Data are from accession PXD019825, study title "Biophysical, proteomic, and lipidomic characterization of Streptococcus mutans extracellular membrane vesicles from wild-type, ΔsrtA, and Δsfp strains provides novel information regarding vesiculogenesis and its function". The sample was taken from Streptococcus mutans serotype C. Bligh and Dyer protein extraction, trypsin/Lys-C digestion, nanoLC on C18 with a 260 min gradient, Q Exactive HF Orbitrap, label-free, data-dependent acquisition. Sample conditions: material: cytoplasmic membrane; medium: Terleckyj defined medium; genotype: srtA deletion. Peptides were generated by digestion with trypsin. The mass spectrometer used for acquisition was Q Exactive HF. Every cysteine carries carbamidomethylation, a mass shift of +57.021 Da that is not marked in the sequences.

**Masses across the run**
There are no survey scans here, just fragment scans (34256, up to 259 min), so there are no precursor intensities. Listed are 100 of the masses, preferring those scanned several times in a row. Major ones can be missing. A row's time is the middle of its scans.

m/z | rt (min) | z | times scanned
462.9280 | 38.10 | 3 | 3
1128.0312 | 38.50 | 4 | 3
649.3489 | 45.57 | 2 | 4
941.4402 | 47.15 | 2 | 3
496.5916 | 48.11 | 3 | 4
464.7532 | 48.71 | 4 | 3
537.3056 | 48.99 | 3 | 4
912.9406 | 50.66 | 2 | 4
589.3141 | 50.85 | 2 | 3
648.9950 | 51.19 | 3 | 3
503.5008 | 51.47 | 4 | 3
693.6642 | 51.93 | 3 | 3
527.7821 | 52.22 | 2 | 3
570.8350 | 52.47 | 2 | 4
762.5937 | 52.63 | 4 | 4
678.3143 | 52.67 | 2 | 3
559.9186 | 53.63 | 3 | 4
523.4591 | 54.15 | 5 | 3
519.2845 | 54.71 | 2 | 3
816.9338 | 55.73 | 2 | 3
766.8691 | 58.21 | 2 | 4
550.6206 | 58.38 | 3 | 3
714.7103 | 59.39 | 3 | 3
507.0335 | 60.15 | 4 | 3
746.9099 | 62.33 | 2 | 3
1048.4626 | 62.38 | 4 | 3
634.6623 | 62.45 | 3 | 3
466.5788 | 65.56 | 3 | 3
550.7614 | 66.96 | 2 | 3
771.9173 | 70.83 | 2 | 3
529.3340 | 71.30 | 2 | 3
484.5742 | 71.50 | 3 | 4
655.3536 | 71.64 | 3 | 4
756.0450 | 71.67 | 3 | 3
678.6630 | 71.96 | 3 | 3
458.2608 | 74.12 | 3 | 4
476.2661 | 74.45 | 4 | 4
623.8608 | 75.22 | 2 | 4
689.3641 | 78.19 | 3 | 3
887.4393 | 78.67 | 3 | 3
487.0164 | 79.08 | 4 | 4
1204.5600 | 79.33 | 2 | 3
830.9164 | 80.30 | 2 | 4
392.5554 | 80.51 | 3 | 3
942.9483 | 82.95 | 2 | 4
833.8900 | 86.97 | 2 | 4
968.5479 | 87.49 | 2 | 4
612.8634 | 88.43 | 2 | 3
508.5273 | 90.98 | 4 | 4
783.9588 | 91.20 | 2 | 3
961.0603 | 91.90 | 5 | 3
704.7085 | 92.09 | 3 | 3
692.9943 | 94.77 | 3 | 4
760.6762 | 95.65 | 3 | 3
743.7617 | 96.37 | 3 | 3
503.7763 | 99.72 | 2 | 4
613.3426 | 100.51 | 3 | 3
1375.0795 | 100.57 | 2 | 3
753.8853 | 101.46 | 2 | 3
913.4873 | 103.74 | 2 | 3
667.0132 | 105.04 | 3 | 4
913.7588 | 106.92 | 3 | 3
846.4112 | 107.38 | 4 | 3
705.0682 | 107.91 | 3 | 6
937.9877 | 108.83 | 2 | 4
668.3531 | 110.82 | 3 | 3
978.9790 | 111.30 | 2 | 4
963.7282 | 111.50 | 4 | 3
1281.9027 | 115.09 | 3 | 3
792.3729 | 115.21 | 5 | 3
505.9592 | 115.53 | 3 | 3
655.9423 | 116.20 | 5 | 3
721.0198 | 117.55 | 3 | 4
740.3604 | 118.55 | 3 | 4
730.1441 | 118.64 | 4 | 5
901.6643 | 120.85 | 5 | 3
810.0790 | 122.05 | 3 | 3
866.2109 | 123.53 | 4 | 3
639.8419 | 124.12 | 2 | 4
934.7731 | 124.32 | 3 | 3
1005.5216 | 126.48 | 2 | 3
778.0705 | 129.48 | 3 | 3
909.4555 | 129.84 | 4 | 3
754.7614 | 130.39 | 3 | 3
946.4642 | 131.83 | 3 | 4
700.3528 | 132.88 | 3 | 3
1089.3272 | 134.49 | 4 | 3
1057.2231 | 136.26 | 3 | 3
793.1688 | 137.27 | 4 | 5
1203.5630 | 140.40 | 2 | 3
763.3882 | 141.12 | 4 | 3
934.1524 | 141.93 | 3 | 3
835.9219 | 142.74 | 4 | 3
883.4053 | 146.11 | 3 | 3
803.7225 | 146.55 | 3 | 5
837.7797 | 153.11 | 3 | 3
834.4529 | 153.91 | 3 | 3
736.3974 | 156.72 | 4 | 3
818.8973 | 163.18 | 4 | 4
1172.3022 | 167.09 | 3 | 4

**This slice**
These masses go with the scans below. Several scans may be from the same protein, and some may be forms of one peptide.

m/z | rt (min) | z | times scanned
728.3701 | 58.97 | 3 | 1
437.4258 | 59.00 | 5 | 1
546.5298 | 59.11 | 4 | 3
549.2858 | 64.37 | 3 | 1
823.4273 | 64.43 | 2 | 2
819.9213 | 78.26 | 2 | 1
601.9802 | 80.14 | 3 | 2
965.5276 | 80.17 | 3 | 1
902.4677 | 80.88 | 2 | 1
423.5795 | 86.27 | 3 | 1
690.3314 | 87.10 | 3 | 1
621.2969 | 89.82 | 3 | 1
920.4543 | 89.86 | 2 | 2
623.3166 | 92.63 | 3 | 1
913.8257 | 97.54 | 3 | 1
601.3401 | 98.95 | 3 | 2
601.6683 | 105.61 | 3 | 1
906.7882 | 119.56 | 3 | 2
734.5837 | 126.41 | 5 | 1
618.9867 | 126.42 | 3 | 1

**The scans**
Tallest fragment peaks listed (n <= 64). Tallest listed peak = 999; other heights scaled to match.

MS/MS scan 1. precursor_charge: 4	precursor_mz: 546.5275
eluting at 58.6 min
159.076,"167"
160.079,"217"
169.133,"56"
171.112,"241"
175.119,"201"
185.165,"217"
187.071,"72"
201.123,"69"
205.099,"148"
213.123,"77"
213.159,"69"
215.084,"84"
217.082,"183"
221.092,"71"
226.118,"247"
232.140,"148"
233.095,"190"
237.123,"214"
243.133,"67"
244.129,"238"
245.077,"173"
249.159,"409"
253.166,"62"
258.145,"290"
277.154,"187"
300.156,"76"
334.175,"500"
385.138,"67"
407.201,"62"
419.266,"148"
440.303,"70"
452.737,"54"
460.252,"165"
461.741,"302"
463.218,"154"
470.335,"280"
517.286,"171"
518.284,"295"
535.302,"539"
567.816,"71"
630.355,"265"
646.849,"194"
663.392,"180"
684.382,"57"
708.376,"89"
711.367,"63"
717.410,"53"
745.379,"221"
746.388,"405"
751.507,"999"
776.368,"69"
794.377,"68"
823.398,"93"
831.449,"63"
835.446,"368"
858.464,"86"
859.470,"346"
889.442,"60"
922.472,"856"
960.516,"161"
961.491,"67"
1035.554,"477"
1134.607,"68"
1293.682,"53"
Assigned peaks: 249.16 a2+, 258.15 internal SAV, 277.15 b2+, 300.16 internal GLE, 334.18 b3+, 452.74 y9-H2O++, 461.74 y9++, 463.22 internal YGLE, 518.28 y10++, 535.30 y5+, 567.82 y11++, 646.85 y13++, 663.39 y6+, 711.37 y14++, 835.45 y8+, 922.47 y9+, 1035.55 y10+
Putative peptide: IYGLEADESAVLSGDKPGPHK (0.99)
From: Cysteine synthase (cysK, A0AAX1JZP6)

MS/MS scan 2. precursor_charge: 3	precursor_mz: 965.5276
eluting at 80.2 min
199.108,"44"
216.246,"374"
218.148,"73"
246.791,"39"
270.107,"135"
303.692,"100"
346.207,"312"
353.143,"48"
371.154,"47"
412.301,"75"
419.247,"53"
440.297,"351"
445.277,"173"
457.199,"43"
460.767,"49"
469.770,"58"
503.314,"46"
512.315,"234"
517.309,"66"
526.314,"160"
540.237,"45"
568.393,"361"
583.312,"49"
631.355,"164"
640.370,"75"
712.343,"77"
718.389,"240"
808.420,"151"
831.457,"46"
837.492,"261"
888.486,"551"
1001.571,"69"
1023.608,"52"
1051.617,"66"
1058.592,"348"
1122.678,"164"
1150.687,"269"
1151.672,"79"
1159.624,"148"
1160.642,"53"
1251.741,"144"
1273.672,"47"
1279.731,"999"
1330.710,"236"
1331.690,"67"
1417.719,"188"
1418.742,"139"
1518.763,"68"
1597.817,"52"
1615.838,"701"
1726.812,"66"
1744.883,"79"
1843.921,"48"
Assigned peaks: 199.11 internal PT, 218.15 y2+, 270.11 internal PGD, 346.21 y4+, 371.15 internal PGDT, 412.30 a4+, 419.25 b8++, 440.30 b4+, 445.28 y5+, 457.20 internal PTSGN, 460.77 b9-H2O++, 469.77 b9++, 517.31 b10-H2O++, 526.31 b10++, 568.39 b5+, 631.36 y6+, 640.37 b12++, 718.39 y7+, 808.42 y17++, 831.46 y8+, 837.49 b8+, 888.49 y9+, 1001.57 y10+, 1051.62 b10+, 1058.59 y11+, 1150.69 b11+, 1159.62 y12+, 1251.74 a12+, 1273.67 y13+, 1279.73 b12+, 1330.71 y14+, 1417.72 y15+, 1518.76 y16+, 1597.82 y17-H2O+, 1615.84 y17+, 1744.88 y18+, 1843.92 y19+
Putative peptide: RGLIKPGDTIVEPTSGNTGIGLSWVGAAK (0.99)
From: Cysteine synthase (cysK, A0AAX1JZP6)

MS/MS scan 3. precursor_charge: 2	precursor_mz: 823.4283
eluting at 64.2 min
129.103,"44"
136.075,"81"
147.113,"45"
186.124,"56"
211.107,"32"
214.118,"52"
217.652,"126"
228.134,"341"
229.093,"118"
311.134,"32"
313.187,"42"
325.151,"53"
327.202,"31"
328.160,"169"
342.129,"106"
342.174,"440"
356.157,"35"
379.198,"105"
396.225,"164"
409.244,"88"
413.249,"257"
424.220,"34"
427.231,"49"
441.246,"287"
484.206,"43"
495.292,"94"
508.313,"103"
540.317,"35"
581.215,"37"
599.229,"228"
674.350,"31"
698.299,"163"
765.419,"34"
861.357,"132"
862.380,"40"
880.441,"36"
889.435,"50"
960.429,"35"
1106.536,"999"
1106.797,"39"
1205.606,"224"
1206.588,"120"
Assigned peaks: 129.10 y1-H2O+, 136.08 immonium Y, 147.11 y1+, 186.12 internal NV-CO, 211.11 b2-NH3+, 214.12 internal NV, 228.13 b2+, 229.09 internal NN, 313.19 internal NVV, 325.15 b3-NH3+, 328.16 internal NNV, 342.13 internal PED, 342.17 b3+, 409.24 y3+, 413.25 a4+, 424.22 b4-NH3+, 427.23 internal NNVV, 441.25 b4+, 484.21 internal PEDAA, 508.31 y4+, 540.32 b5+, 599.23 internal PEDAAD, 765.42 y7+, 880.44 y8+, 1106.54 y10+, 1205.61 y11+
Putative peptide: LNNVVPEDAADVYVK (0.99)
From: Cysteine synthase (cysK, A0AAX1JZP6)

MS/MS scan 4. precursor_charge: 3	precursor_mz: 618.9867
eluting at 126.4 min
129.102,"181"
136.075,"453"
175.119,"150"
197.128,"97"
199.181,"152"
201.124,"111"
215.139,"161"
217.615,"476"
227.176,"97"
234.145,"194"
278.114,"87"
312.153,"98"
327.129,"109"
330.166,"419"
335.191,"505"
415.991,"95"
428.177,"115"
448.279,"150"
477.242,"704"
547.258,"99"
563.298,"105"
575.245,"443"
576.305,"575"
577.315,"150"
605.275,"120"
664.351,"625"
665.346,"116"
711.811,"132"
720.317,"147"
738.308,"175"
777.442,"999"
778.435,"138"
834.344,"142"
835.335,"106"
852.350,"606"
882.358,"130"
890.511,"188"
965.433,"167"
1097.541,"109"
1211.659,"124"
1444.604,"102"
Assigned peaks: 129.10 y1-H2O+, 136.08 immonium Y, 197.13 internal LT-H2O, 199.18 internal LL-CO, 215.14 internal LT, 227.18 internal LL, 234.15 y2+, 278.11 internal YN, 312.15 internal LTD-H2O, 327.13 internal PND, 330.17 internal LTD, 335.19 y3+, 428.18 b4+, 448.28 y4+, 563.30 y5+, 575.25 b5+, 664.35 y6+, 738.31 b6+, 777.44 y7+, 834.34 b7-H2O+, 835.34 b7-NH3+, 852.35 b7+, 890.51 y8+, 965.43 b8+
Putative peptide: TPNDFYNLLLTDITSK (0.99)
From: UDP-N-acetylglucosamine--N-acetylmuramyl-(pentapeptide) pyrophosphoryl-undecaprenol N-acetylglucosamine transferase (murG, Q8DVE2)

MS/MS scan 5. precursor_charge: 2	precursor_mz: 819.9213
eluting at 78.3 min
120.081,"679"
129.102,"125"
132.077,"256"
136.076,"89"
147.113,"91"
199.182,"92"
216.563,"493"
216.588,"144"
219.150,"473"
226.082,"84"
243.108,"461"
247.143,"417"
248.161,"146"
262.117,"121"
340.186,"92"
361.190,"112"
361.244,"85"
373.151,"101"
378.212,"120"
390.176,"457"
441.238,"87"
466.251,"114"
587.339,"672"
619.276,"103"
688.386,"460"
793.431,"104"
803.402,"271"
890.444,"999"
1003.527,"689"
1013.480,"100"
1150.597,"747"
Assigned peaks: 120.08 immonium F, 129.10 y1-H2O+, 147.11 y1+, 219.15 a2+, 243.11 internal NQ, 247.14 b2+, 248.16 y2+, 262.12 internal FN, 340.19 internal PEL, 361.19 b3+, 361.24 y3+, 390.18 internal FNQ, 587.34 y5+, 688.39 y6+, 890.44 y8+, 1003.53 y9+, 1150.60 y10+
Putative peptide: VFNQFISDTPELTK (0.99)
From: UDP-N-acetylglucosamine--N-acetylmuramyl-(pentapeptide) pyrophosphoryl-undecaprenol N-acetylglucosamine transferase (murG, Q8DVE2)

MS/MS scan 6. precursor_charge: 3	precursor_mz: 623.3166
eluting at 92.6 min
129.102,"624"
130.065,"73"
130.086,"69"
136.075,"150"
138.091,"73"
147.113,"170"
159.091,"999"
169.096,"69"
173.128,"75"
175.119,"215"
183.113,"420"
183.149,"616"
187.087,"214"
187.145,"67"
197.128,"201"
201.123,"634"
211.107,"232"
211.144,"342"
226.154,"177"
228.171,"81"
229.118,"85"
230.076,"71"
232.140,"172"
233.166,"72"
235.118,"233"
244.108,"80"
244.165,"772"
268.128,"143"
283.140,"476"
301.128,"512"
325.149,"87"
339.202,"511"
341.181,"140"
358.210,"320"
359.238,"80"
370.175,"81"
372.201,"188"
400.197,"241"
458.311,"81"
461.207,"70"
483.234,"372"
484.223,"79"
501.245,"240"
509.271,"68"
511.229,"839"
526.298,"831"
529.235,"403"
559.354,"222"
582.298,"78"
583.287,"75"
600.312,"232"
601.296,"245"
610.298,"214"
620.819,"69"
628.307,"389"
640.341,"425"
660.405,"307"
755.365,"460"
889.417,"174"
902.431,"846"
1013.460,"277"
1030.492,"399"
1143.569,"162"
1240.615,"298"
Assigned peaks: 129.10 y1-H2O+, 130.09 y1-NH3+, 147.11 y1+, 159.09 immonium W, 169.10 internal PA, 183.15 internal PL-CO, 197.13 internal VP, 201.12 a2+, 211.11 b2-H2O+, 211.14 internal PL, 226.15 y2-H2O+, 229.12 b2+, 230.08 internal DN, 244.11 internal GW, 244.17 y2+, 268.13 b3-H2O+, 283.14 internal NPA, 301.13 internal GGW, 325.15 b4-H2O+, 339.20 internal PLQ, 341.18 y3-NH3+, 358.21 y3+, 400.20 internal VGGW, 501.25 a5+, 509.27 y5-NH3+, 511.23 b5-H2O+, 526.30 y5+, 529.24 b5+, 600.31 a6+, 601.30 internal PLQFD, 610.30 b6-H2O+, 620.82 y11++, 628.31 b6+, 640.34 y6+, 755.37 y7+, 902.43 y8+, 1013.46 y9-NH3+, 1030.49 y9+, 1143.57 y10+, 1240.62 y11+
Putative peptide: EVGGWVPLQFDNPANPK (0.99)
From: Cysteine synthase (cysK, A0AAX1JZP6)

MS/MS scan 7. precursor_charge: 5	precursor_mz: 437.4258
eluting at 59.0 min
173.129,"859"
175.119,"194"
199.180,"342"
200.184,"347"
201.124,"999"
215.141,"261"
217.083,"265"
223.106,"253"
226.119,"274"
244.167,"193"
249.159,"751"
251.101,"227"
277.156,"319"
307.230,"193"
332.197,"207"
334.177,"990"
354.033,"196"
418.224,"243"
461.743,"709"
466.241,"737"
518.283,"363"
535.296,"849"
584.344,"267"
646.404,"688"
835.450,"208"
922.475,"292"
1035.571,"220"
Same neutral mass as scan 1, in a different charge state and at about the same time. Shared peaks include scan 1's b2+, b3+, y5+, y8+, y9+, y9++, y10+ and y10++.
Assigned peaks: 173.13 internal LS-CO, 201.12 internal LS, 217.08 internal ES, 249.16 a2+, 277.16 b2+, 332.20 y6++, 334.18 b3+, 418.22 y8++, 461.74 y9++, 518.28 y10++, 535.30 y5+, 835.45 y8+, 922.48 y9+, 1035.57 y10+
Putative peptide: IYGLEADESAVLSGDKPGPHK (0.90)
From: Cysteine synthase (cysK, A0AAX1JZP6)

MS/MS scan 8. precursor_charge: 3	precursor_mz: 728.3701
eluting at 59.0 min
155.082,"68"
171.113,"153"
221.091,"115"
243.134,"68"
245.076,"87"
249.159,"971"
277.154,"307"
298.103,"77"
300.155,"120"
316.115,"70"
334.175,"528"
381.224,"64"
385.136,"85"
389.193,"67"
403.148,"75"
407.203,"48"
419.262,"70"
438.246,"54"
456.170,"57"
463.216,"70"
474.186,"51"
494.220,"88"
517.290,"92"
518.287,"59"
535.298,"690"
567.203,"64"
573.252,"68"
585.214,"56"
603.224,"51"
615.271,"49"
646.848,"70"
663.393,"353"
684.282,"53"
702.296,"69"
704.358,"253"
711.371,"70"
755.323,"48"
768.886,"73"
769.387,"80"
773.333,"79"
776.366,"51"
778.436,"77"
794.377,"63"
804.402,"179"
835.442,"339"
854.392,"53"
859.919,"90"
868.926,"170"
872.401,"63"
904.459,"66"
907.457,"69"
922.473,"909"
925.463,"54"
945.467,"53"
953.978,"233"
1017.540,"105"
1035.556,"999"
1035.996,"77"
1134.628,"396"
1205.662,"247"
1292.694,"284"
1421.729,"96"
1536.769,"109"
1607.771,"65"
The same neutral mass as scan 7, at another charge and at about the same time. Recurring here: scan 7's b2+, b3+, y5+, y8+, y9+, y10+ and y10++.
Assigned peaks: 155.08 internal PG, 171.11 internal GL, 221.09 internal YG, 243.13 internal LE, 245.08 internal DE, 249.16 a2+, 277.15 b2+, 298.10 internal EAD-H2O, 300.16 internal GLE, 316.12 internal EAD, 334.18 b3+, 381.22 y3+, 389.19 internal PGPH, 403.15 internal ADES, 438.25 y4+, 463.22 internal YGLE, 518.29 y10++, 535.30 y5+, 646.85 y13++, 663.39 y6+, 711.37 y14++, 768.89 y15++, 769.39 y15++ iso1, 804.40 y16++, 835.44 y8+, 859.92 y17-H2O++, 868.93 y17++, 904.46 y9-H2O+, 922.47 y9+, 925.46 y18++, 945.47 y19-NH3++, 953.98 y19++, 1017.54 y10-H2O+, 1035.56 y10+, 1134.63 y11+, 1205.66 y12+, 1292.69 y13+, 1421.73 y14+, 1536.77 y15+
Putative peptide: IYGLEADESAVLSGDKPGPHK (0.99)
From: Cysteine synthase (cysK, A0AAX1JZP6)

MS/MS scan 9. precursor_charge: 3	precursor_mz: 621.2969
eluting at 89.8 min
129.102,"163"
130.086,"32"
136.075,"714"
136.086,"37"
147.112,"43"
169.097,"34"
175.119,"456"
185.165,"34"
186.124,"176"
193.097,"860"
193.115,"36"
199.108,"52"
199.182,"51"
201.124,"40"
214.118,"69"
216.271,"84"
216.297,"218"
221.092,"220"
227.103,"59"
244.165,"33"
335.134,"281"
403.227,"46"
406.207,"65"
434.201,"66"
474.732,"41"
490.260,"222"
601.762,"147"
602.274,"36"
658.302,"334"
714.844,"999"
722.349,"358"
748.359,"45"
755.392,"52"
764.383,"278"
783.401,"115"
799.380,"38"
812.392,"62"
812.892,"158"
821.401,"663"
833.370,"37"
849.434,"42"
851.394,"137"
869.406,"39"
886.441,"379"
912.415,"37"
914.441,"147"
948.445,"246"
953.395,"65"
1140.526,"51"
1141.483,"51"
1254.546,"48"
Assigned peaks: none
Putative peptide: no confident match

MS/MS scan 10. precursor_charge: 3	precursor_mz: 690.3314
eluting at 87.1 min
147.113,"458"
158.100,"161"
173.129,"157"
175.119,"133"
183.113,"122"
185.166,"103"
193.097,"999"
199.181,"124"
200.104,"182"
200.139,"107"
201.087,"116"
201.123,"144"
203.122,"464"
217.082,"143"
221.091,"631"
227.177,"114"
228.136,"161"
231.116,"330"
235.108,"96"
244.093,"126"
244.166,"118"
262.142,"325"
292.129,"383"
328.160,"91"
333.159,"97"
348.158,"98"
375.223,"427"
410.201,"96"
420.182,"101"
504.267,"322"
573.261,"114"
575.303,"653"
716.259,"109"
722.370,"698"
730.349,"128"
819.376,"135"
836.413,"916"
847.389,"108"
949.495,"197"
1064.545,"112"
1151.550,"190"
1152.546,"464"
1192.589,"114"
Assigned peaks: 147.11 y1+, 173.13 internal LS-CO, 183.11 internal LS-H2O, 193.10 a2+, 200.10 internal AQ, 200.14 internal NL-CO, 201.09 internal AE, 201.12 internal LS, 217.08 internal SE, 221.09 b2+, 228.14 internal NL, 235.11 internal YA, 244.09 internal EN, 262.14 y2+, 292.13 b3+, 328.16 internal AQQ, 348.16 internal FAE, 375.22 y3+, 410.20 y7-NH3++, 420.18 b4+, 504.27 y4+, 575.30 y5+, 722.37 y6+, 730.35 b7-H2O+, 819.38 y7-NH3+, 836.41 y7+, 949.50 y8+, 1192.59 y10+
Putative peptide: GYAQQLSEENLNFAELDK (0.99)
From: UDP-N-acetylglucosamine--N-acetylmuramyl-(pentapeptide) pyrophosphoryl-undecaprenol N-acetylglucosamine transferase (murG, Q8DVE2)

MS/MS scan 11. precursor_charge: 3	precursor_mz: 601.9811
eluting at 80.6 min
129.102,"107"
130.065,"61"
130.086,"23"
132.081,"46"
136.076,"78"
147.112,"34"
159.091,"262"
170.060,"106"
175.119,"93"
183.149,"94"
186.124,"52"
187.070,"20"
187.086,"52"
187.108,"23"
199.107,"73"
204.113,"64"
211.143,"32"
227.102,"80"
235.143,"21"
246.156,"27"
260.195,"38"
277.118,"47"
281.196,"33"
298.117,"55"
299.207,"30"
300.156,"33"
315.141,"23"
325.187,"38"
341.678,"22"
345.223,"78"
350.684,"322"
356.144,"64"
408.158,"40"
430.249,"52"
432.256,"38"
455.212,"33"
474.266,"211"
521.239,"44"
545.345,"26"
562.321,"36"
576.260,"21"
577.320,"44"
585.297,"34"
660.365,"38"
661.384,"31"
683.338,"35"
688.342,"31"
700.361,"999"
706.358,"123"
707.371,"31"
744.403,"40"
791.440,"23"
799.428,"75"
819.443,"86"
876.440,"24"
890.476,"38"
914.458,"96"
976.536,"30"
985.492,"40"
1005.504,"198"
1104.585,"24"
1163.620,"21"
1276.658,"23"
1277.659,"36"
Assigned peaks: 175.12 y1+, 186.12 b2+, 187.07 internal AD, 199.11 internal PE-CO, 227.10 internal PE, 246.16 y2+, 277.12 internal FE, 281.20 b3-H2O+, 299.21 b3+, 300.16 internal IAD, 341.68 y6-H2O++, 345.22 y3+, 350.68 y6++, 356.14 internal PEE, 408.16 internal MFE, 430.25 b4+, 455.21 internal VPEE, 474.27 y4+, 521.24 internal IMFE, 577.32 b5+, 585.30 y5-H2O+, 683.34 y6-NH3+, 688.34 b6-H2O+, 700.36 y6+, 706.36 b6+, 799.43 y7+, 819.44 b7+, 890.48 b8+, 914.46 y8+, 985.49 y9+, 1005.50 b9+, 1104.59 b10+
Putative peptide: GKIMFEIADVPEEVAR (0.99)
From: Large ribosomal subunit protein uL16 (rplP, Q8DS20)

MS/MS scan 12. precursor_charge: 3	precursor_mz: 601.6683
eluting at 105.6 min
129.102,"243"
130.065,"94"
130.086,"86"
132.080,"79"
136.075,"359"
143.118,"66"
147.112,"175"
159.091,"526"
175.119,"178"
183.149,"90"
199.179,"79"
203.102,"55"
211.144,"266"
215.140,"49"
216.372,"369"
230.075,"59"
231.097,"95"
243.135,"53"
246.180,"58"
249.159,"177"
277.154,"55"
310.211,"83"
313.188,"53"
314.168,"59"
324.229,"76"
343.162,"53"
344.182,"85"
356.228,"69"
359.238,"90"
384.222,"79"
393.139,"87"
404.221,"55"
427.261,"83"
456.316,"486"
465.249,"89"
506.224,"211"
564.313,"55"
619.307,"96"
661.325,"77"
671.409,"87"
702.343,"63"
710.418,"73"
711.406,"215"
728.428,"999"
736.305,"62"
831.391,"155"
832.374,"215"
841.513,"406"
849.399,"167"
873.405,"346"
Assigned peaks: 129.10 y1-H2O+, 130.09 y1-NH3+, 136.08 immonium Y, 147.11 y1+, 183.15 internal PI-CO, 203.10 internal TE-CO, 211.14 internal PI, 215.14 internal IT, 230.08 internal NN(deam), 231.10 internal TE, 243.14 internal EL, 246.18 y2+, 249.16 a2+, 277.15 b2+, 310.21 internal PIV, 343.16 internal NN(deam)I, 344.18 internal ITE, 393.14 internal YNN(deam), 456.32 y4+, 506.22 b4+, 619.31 b5+, 671.41 y6+, 702.34 b6-H2O+, 710.42 y7-H2O+, 711.41 y7-NH3+, 728.43 y7+, 831.39 b7-H2O+, 832.37 b7-NH3+, 841.51 y8+, 849.40 b7+
Putative peptide: IYNN(deam)ITELIGNTPIVK (0.50) or IYN(deam)NITELIGNTPIVK (0.45)
The site of the modification is ambiguous.
From: Cysteine synthase (cysK, A0AAX1JZP6)

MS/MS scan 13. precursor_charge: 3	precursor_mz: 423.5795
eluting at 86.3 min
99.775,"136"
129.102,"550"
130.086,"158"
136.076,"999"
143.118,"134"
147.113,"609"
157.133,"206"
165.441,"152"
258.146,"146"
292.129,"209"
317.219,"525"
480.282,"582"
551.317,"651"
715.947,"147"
Assigned peaks: 129.10 y1-H2O+, 130.09 y1-NH3+, 136.08 immonium Y, 147.11 y1+, 258.15 b3+, 292.13 internal AYG, 317.22 y3+, 480.28 y4+, 551.32 y5+
Putative peptide: VSALYALAYGIK (0.90)
From: GyrI-like domain-containing protein (IGS65_001320, A0AAX1K304)

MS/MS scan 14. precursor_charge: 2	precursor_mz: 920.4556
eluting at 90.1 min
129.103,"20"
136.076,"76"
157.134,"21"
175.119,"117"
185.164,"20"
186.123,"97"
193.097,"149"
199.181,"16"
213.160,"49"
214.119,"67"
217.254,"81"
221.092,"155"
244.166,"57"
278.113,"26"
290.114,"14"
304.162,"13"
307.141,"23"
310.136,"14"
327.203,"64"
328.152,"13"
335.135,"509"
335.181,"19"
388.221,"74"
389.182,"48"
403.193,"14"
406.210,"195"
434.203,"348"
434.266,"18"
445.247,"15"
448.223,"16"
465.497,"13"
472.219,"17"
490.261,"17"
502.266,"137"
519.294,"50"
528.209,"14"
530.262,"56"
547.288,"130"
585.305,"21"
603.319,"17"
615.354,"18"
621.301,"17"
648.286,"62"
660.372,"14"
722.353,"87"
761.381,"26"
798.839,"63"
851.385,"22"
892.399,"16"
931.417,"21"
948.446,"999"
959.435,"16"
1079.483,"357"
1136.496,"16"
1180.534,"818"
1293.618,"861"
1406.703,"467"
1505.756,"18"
Assigned peaks: 136.08 immonium Y, 175.12 y1+, 185.16 internal VI-CO, 186.12 internal NV-CO, 193.10 a2+, 213.16 internal VI, 214.12 internal NV, 221.09 b2+, 278.11 internal YN, 304.16 y2+, 307.14 a3+, 327.20 internal NVI, 328.15 internal PET, 335.14 b3+, 406.21 a4+, 434.20 b4+, 490.26 y4+, 519.29 a5+, 530.26 b5-NH3+, 547.29 b5+, 621.30 y5+, 660.37 b6+, 722.35 y6+, 851.39 y7+, 931.42 y8-NH3+, 948.45 y8+, 1079.48 y9+, 1180.53 y10+, 1293.62 y11+, 1406.70 y12+, 1505.76 y13+
Putative peptide: GYNVIITMPETMSVER (0.99)
From: Cysteine synthase (cysK, A0AAX1JZP6)

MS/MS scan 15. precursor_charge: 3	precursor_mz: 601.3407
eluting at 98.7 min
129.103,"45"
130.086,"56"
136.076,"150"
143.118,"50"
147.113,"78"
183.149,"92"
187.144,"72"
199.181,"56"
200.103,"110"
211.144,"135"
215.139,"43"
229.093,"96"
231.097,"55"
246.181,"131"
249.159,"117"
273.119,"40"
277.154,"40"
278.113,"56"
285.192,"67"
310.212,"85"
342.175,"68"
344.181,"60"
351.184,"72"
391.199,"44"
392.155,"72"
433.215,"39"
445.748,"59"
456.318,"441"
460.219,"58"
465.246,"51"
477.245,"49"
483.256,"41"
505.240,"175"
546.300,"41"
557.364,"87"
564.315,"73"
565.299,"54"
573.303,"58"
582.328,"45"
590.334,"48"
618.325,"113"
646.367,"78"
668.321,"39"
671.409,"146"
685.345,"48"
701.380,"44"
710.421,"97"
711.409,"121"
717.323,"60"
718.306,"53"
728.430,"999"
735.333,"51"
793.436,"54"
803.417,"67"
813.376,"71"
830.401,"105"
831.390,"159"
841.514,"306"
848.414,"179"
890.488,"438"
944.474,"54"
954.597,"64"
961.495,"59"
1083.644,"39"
Assigned peaks: 129.10 y1-H2O+, 130.09 y1-NH3+, 136.08 immonium Y, 147.11 y1+, 183.15 internal PI-CO, 187.14 internal IT-CO, 211.14 internal PI, 215.14 internal IT, 229.09 internal NN, 231.10 internal TE, 246.18 y2+, 249.16 a2+, 273.12 internal GNT, 277.15 b2+, 278.11 internal YN, 310.21 internal PIV, 342.18 internal NNI, 344.18 internal ITE, 391.20 b3+, 392.16 internal YNN, 456.32 y4+, 477.25 a4+, 505.24 b4+, 557.36 y5+, 618.33 b5+, 671.41 y6+, 710.42 y7-H2O+, 711.41 y7-NH3+, 728.43 y7+, 830.40 b7-H2O+, 831.39 b7-NH3+, 841.51 y8+, 848.41 b7+, 944.47 b8-NH3+, 954.60 y9+, 961.50 b8+, 1083.64 y10+
Putative peptide: IYNNITELIGNTPIVK (0.99)
From: Cysteine synthase (cysK, A0AAX1JZP6)
Another precursor seems to contribute: AAGLPFGPLFGR (2+, m/z 601.84): 200.10 b3+, 646.37 y6+, 793.44 y7+, 890.49 y8+

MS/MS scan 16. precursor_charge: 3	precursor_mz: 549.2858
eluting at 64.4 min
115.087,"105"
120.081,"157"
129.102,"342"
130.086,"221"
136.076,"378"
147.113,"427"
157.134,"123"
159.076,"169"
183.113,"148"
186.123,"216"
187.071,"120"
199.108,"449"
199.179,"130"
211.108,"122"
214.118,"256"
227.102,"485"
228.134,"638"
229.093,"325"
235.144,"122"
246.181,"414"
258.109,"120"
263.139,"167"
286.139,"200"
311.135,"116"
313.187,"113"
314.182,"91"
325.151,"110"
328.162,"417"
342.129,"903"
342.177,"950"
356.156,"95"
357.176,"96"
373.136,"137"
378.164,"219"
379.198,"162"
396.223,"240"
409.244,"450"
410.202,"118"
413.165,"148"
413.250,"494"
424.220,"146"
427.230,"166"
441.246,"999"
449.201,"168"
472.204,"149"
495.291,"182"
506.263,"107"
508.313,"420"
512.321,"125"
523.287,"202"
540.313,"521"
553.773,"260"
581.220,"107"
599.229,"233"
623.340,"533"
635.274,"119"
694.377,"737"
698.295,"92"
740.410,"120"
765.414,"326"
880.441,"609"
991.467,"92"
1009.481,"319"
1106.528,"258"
The same neutral mass as scan 3, at another charge and at about the same time. Recurring here: scan 3's b4+, b5+, y1+, y3+, y4+, y7+, y8+ and y10+.
Assigned peaks: 129.10 y1-H2O+, 130.09 y1-NH3+, 136.08 immonium Y, 147.11 y1+, 159.08 internal DA-CO, 186.12 internal NV-CO, 187.07 internal DA, 199.11 internal PE-CO, 211.11 b2-NH3+, 214.12 internal NV, 227.10 internal PE, 228.13 b2+, 229.09 internal NN, 235.14 internal VY-CO, 246.18 y2+, 258.11 internal DAA, 263.14 internal VY, 286.14 internal ADV, 313.19 internal NVV, 314.18 a3+, 325.15 b3-NH3+, 328.16 internal NNV, 342.13 internal PED, 342.18 b3+, 357.18 internal AADV, 373.14 internal DAAD, 378.16 internal DVY, 409.24 y3+, 413.17 internal PEDA, 413.25 a4+, 424.22 b4-NH3+, 427.23 internal NNVV, 441.25 b4+, 449.20 internal ADVY, 508.31 y4+, 512.32 a5+, 523.29 b5-NH3+, 540.31 b5+, 553.77 y10++, 599.23 internal PEDAAD, 623.34 y5+, 694.38 y6+, 765.41 y7+, 880.44 y8+, 991.47 y9-H2O+, 1009.48 y9+, 1106.53 y10+
Putative peptide: LNNVVPEDAADVYVK (0.99)
From: Cysteine synthase (cysK, A0AAX1JZP6)

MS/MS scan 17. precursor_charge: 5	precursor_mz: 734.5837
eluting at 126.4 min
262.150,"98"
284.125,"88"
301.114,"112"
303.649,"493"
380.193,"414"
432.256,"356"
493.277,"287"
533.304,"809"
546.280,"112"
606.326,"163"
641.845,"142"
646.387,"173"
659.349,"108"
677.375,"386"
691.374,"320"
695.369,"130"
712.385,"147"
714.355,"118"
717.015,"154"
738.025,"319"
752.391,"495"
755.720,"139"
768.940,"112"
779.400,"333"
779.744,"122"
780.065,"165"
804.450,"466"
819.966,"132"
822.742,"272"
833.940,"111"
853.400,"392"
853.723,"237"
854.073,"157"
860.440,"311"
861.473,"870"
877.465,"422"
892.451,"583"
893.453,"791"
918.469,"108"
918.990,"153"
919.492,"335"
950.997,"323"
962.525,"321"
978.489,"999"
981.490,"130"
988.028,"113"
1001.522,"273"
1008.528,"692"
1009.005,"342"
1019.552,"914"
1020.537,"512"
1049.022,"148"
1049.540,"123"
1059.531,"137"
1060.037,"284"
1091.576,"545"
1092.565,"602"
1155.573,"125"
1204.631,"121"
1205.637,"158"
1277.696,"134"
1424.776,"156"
Assigned peaks: none
Putative peptide: no reliable match

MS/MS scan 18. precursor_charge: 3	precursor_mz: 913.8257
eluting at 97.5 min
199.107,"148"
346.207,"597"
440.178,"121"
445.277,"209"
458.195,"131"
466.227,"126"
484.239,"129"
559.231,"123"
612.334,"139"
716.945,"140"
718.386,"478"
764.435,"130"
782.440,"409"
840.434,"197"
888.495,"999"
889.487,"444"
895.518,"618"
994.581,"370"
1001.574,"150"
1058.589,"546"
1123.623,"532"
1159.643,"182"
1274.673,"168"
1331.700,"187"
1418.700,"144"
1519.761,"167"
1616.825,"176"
Compared with scan 2, the neutral mass is about 155.11 Da lighter. Recurring here: that scan's y4+, y5+, y7+, y9+, y10+, y11+ and y12+.
Assigned peaks: 199.11 internal PT, 346.21 y4+, 445.28 y5+, 484.24 internal PGDTI, 559.23 internal PTSGN(deam)T, 718.39 y7+, 764.44 b8-H2O+, 782.44 b8+, 888.50 y9+, 895.52 b9+, 994.58 b10+, 1001.57 y10+, 1058.59 y11+, 1123.62 b11+, 1159.64 y12+, 1274.67 y13+, 1331.70 y14+, 1418.70 y15+, 1519.76 y16+, 1616.83 y17+
Putative peptide: GLIKPGDTIVEPTSGN(deam)TGIGLSWVGAAK (0.95)
From: Cysteine synthase (cysK, A0AAX1JZP6)

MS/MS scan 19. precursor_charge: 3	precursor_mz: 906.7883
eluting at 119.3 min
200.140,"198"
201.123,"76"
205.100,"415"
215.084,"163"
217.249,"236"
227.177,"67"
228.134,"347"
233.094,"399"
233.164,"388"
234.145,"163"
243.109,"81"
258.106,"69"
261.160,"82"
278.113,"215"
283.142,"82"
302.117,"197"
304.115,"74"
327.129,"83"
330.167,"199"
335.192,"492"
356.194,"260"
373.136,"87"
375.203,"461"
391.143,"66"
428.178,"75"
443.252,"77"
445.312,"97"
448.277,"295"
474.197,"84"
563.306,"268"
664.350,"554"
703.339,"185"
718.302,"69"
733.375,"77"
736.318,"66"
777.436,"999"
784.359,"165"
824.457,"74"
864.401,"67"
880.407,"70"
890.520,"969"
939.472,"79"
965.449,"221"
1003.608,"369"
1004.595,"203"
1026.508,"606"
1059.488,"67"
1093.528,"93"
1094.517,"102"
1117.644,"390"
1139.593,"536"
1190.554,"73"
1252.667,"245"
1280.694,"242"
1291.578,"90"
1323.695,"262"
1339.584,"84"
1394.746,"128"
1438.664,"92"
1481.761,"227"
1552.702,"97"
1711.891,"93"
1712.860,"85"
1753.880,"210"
Compared with scan 4, the neutral mass is about 863.40 Da heavier. The peaks in common include that scan's y2+, y3+, y4+, y5+, y6+, y7+ and y8+. Moved by the same mass: that scan's b4+ to 1291.58 (b12+ here), b5+ to 1438.66 (b13+ here).
Assigned peaks: 200.14 internal NL-CO, 205.10 a2+, 215.08 b2-H2O+, 227.18 internal LL, 228.13 internal NL, 233.09 b2+, 234.15 y2+, 278.11 internal YN, 302.12 b3-H2O+, 304.12 internal SSE, 327.13 internal PND, 330.17 internal SEI, 335.19 y3+, 391.14 internal SSSE, 428.18 internal TPND, 443.25 internal LLTD, 448.28 y4+, 474.20 internal PNDF, 563.31 y5+, 664.35 y6+, 718.30 b7-H2O+, 736.32 b7+, 777.44 y7+, 864.40 b8+, 890.52 y8+, 965.45 b9+, 1003.61 y9+, 1117.64 y10+, 1280.69 y11+, 1291.58 b12+, 1438.66 b13+, 1753.88 y15+
Putative peptide: MTSSSEIKTPNDFYNLLLTDITSK (0.99)
From: UDP-N-acetylglucosamine--N-acetylmuramyl-(pentapeptide) pyrophosphoryl-undecaprenol N-acetylglucosamine transferase (murG, Q8DVE2)

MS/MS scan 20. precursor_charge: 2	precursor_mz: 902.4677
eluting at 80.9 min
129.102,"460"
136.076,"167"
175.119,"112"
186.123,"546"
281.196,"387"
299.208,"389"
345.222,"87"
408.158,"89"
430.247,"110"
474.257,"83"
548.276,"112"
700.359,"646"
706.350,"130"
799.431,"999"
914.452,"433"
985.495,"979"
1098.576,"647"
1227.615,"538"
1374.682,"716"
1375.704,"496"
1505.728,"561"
The same neutral mass as scan 11, in a different charge state and at about the same time. Shared peaks include that scan's b4+, b6+, y1+, y3+, y6+, y7+, y8+ and y9+.
Assigned peaks: 175.12 y1+, 186.12 b2+, 281.20 b3-H2O+, 299.21 b3+, 345.22 y3+, 408.16 internal MFE, 430.25 b4+, 700.36 y6+, 706.35 b6+, 799.43 y7+, 914.45 y8+, 985.50 y9+, 1098.58 y10+, 1227.62 y11+, 1374.68 y12+, 1505.73 y13+
Putative peptide: GKIMFEIADVPEEVAR (0.99)
From: Large ribosomal subunit protein uL16 (rplP, Q8DS20)

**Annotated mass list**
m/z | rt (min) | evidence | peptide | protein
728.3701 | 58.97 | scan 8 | IYGLEADESAVLSGDKPGPHK | cysK
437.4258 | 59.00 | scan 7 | IYGLEADESAVLSGDKPGPHK | cysK
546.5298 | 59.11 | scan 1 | IYGLEADESAVLSGDKPGPHK | cysK
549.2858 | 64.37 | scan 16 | LNNVVPEDAADVYVK | cysK
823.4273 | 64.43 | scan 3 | LNNVVPEDAADVYVK | cysK
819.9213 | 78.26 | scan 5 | VFNQFISDTPELTK | murG
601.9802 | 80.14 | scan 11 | GKIMFEIADVPEEVAR | rplP
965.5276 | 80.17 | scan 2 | RGLIKPGDTIVEPTSGNTGIGLSWVGAAK | cysK
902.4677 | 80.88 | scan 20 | GKIMFEIADVPEEVAR | rplP
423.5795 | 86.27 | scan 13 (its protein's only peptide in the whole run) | VSALYALAYGIK | GyrI-like domain-containing protein (A0AAX1K304) (rests on one peptide)
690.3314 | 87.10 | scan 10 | GYAQQLSEENLNFAELDK | murG
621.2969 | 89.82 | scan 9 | unassigned | -
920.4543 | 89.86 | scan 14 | GYNVIITMPETMSVER | cysK
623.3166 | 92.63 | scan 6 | EVGGWVPLQFDNPANPK | cysK
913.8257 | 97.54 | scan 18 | GLIKPGDTIVEPTSGN(deam)TGIGLSWVGAAK | cysK
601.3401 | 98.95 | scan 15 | IYNNITELIGNTPIVK | cysK
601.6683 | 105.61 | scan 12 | IYNN(deam)ITELIGNTPIVK (site uncertain) | cysK
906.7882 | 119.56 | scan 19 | MTSSSEIKTPNDFYNLLLTDITSK | murG
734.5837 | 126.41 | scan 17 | unassigned | -
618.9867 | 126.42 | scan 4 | TPNDFYNLLLTDITSK | murG

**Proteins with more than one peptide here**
- Scans 1, 2, 3, 6, 7, 8, 12, 14, 15, 16 and 18: 7 peptides of Cysteine synthase (cysK, A0AAX1JZP6). These scans cover residues 4-34, 59-103, 136-152 and 200-220 of its 308 residues.
- Scans 4, 5, 10 and 19: 4 peptides of UDP-N-acetylglucosamine--N-acetylmuramyl-(pentapeptide) pyrophosphoryl-undecaprenol N-acetylglucosamine transferase (murG, Q8DVE2). These scans cover residues 204-217, 301-318 and 334-357 of its 361 residues.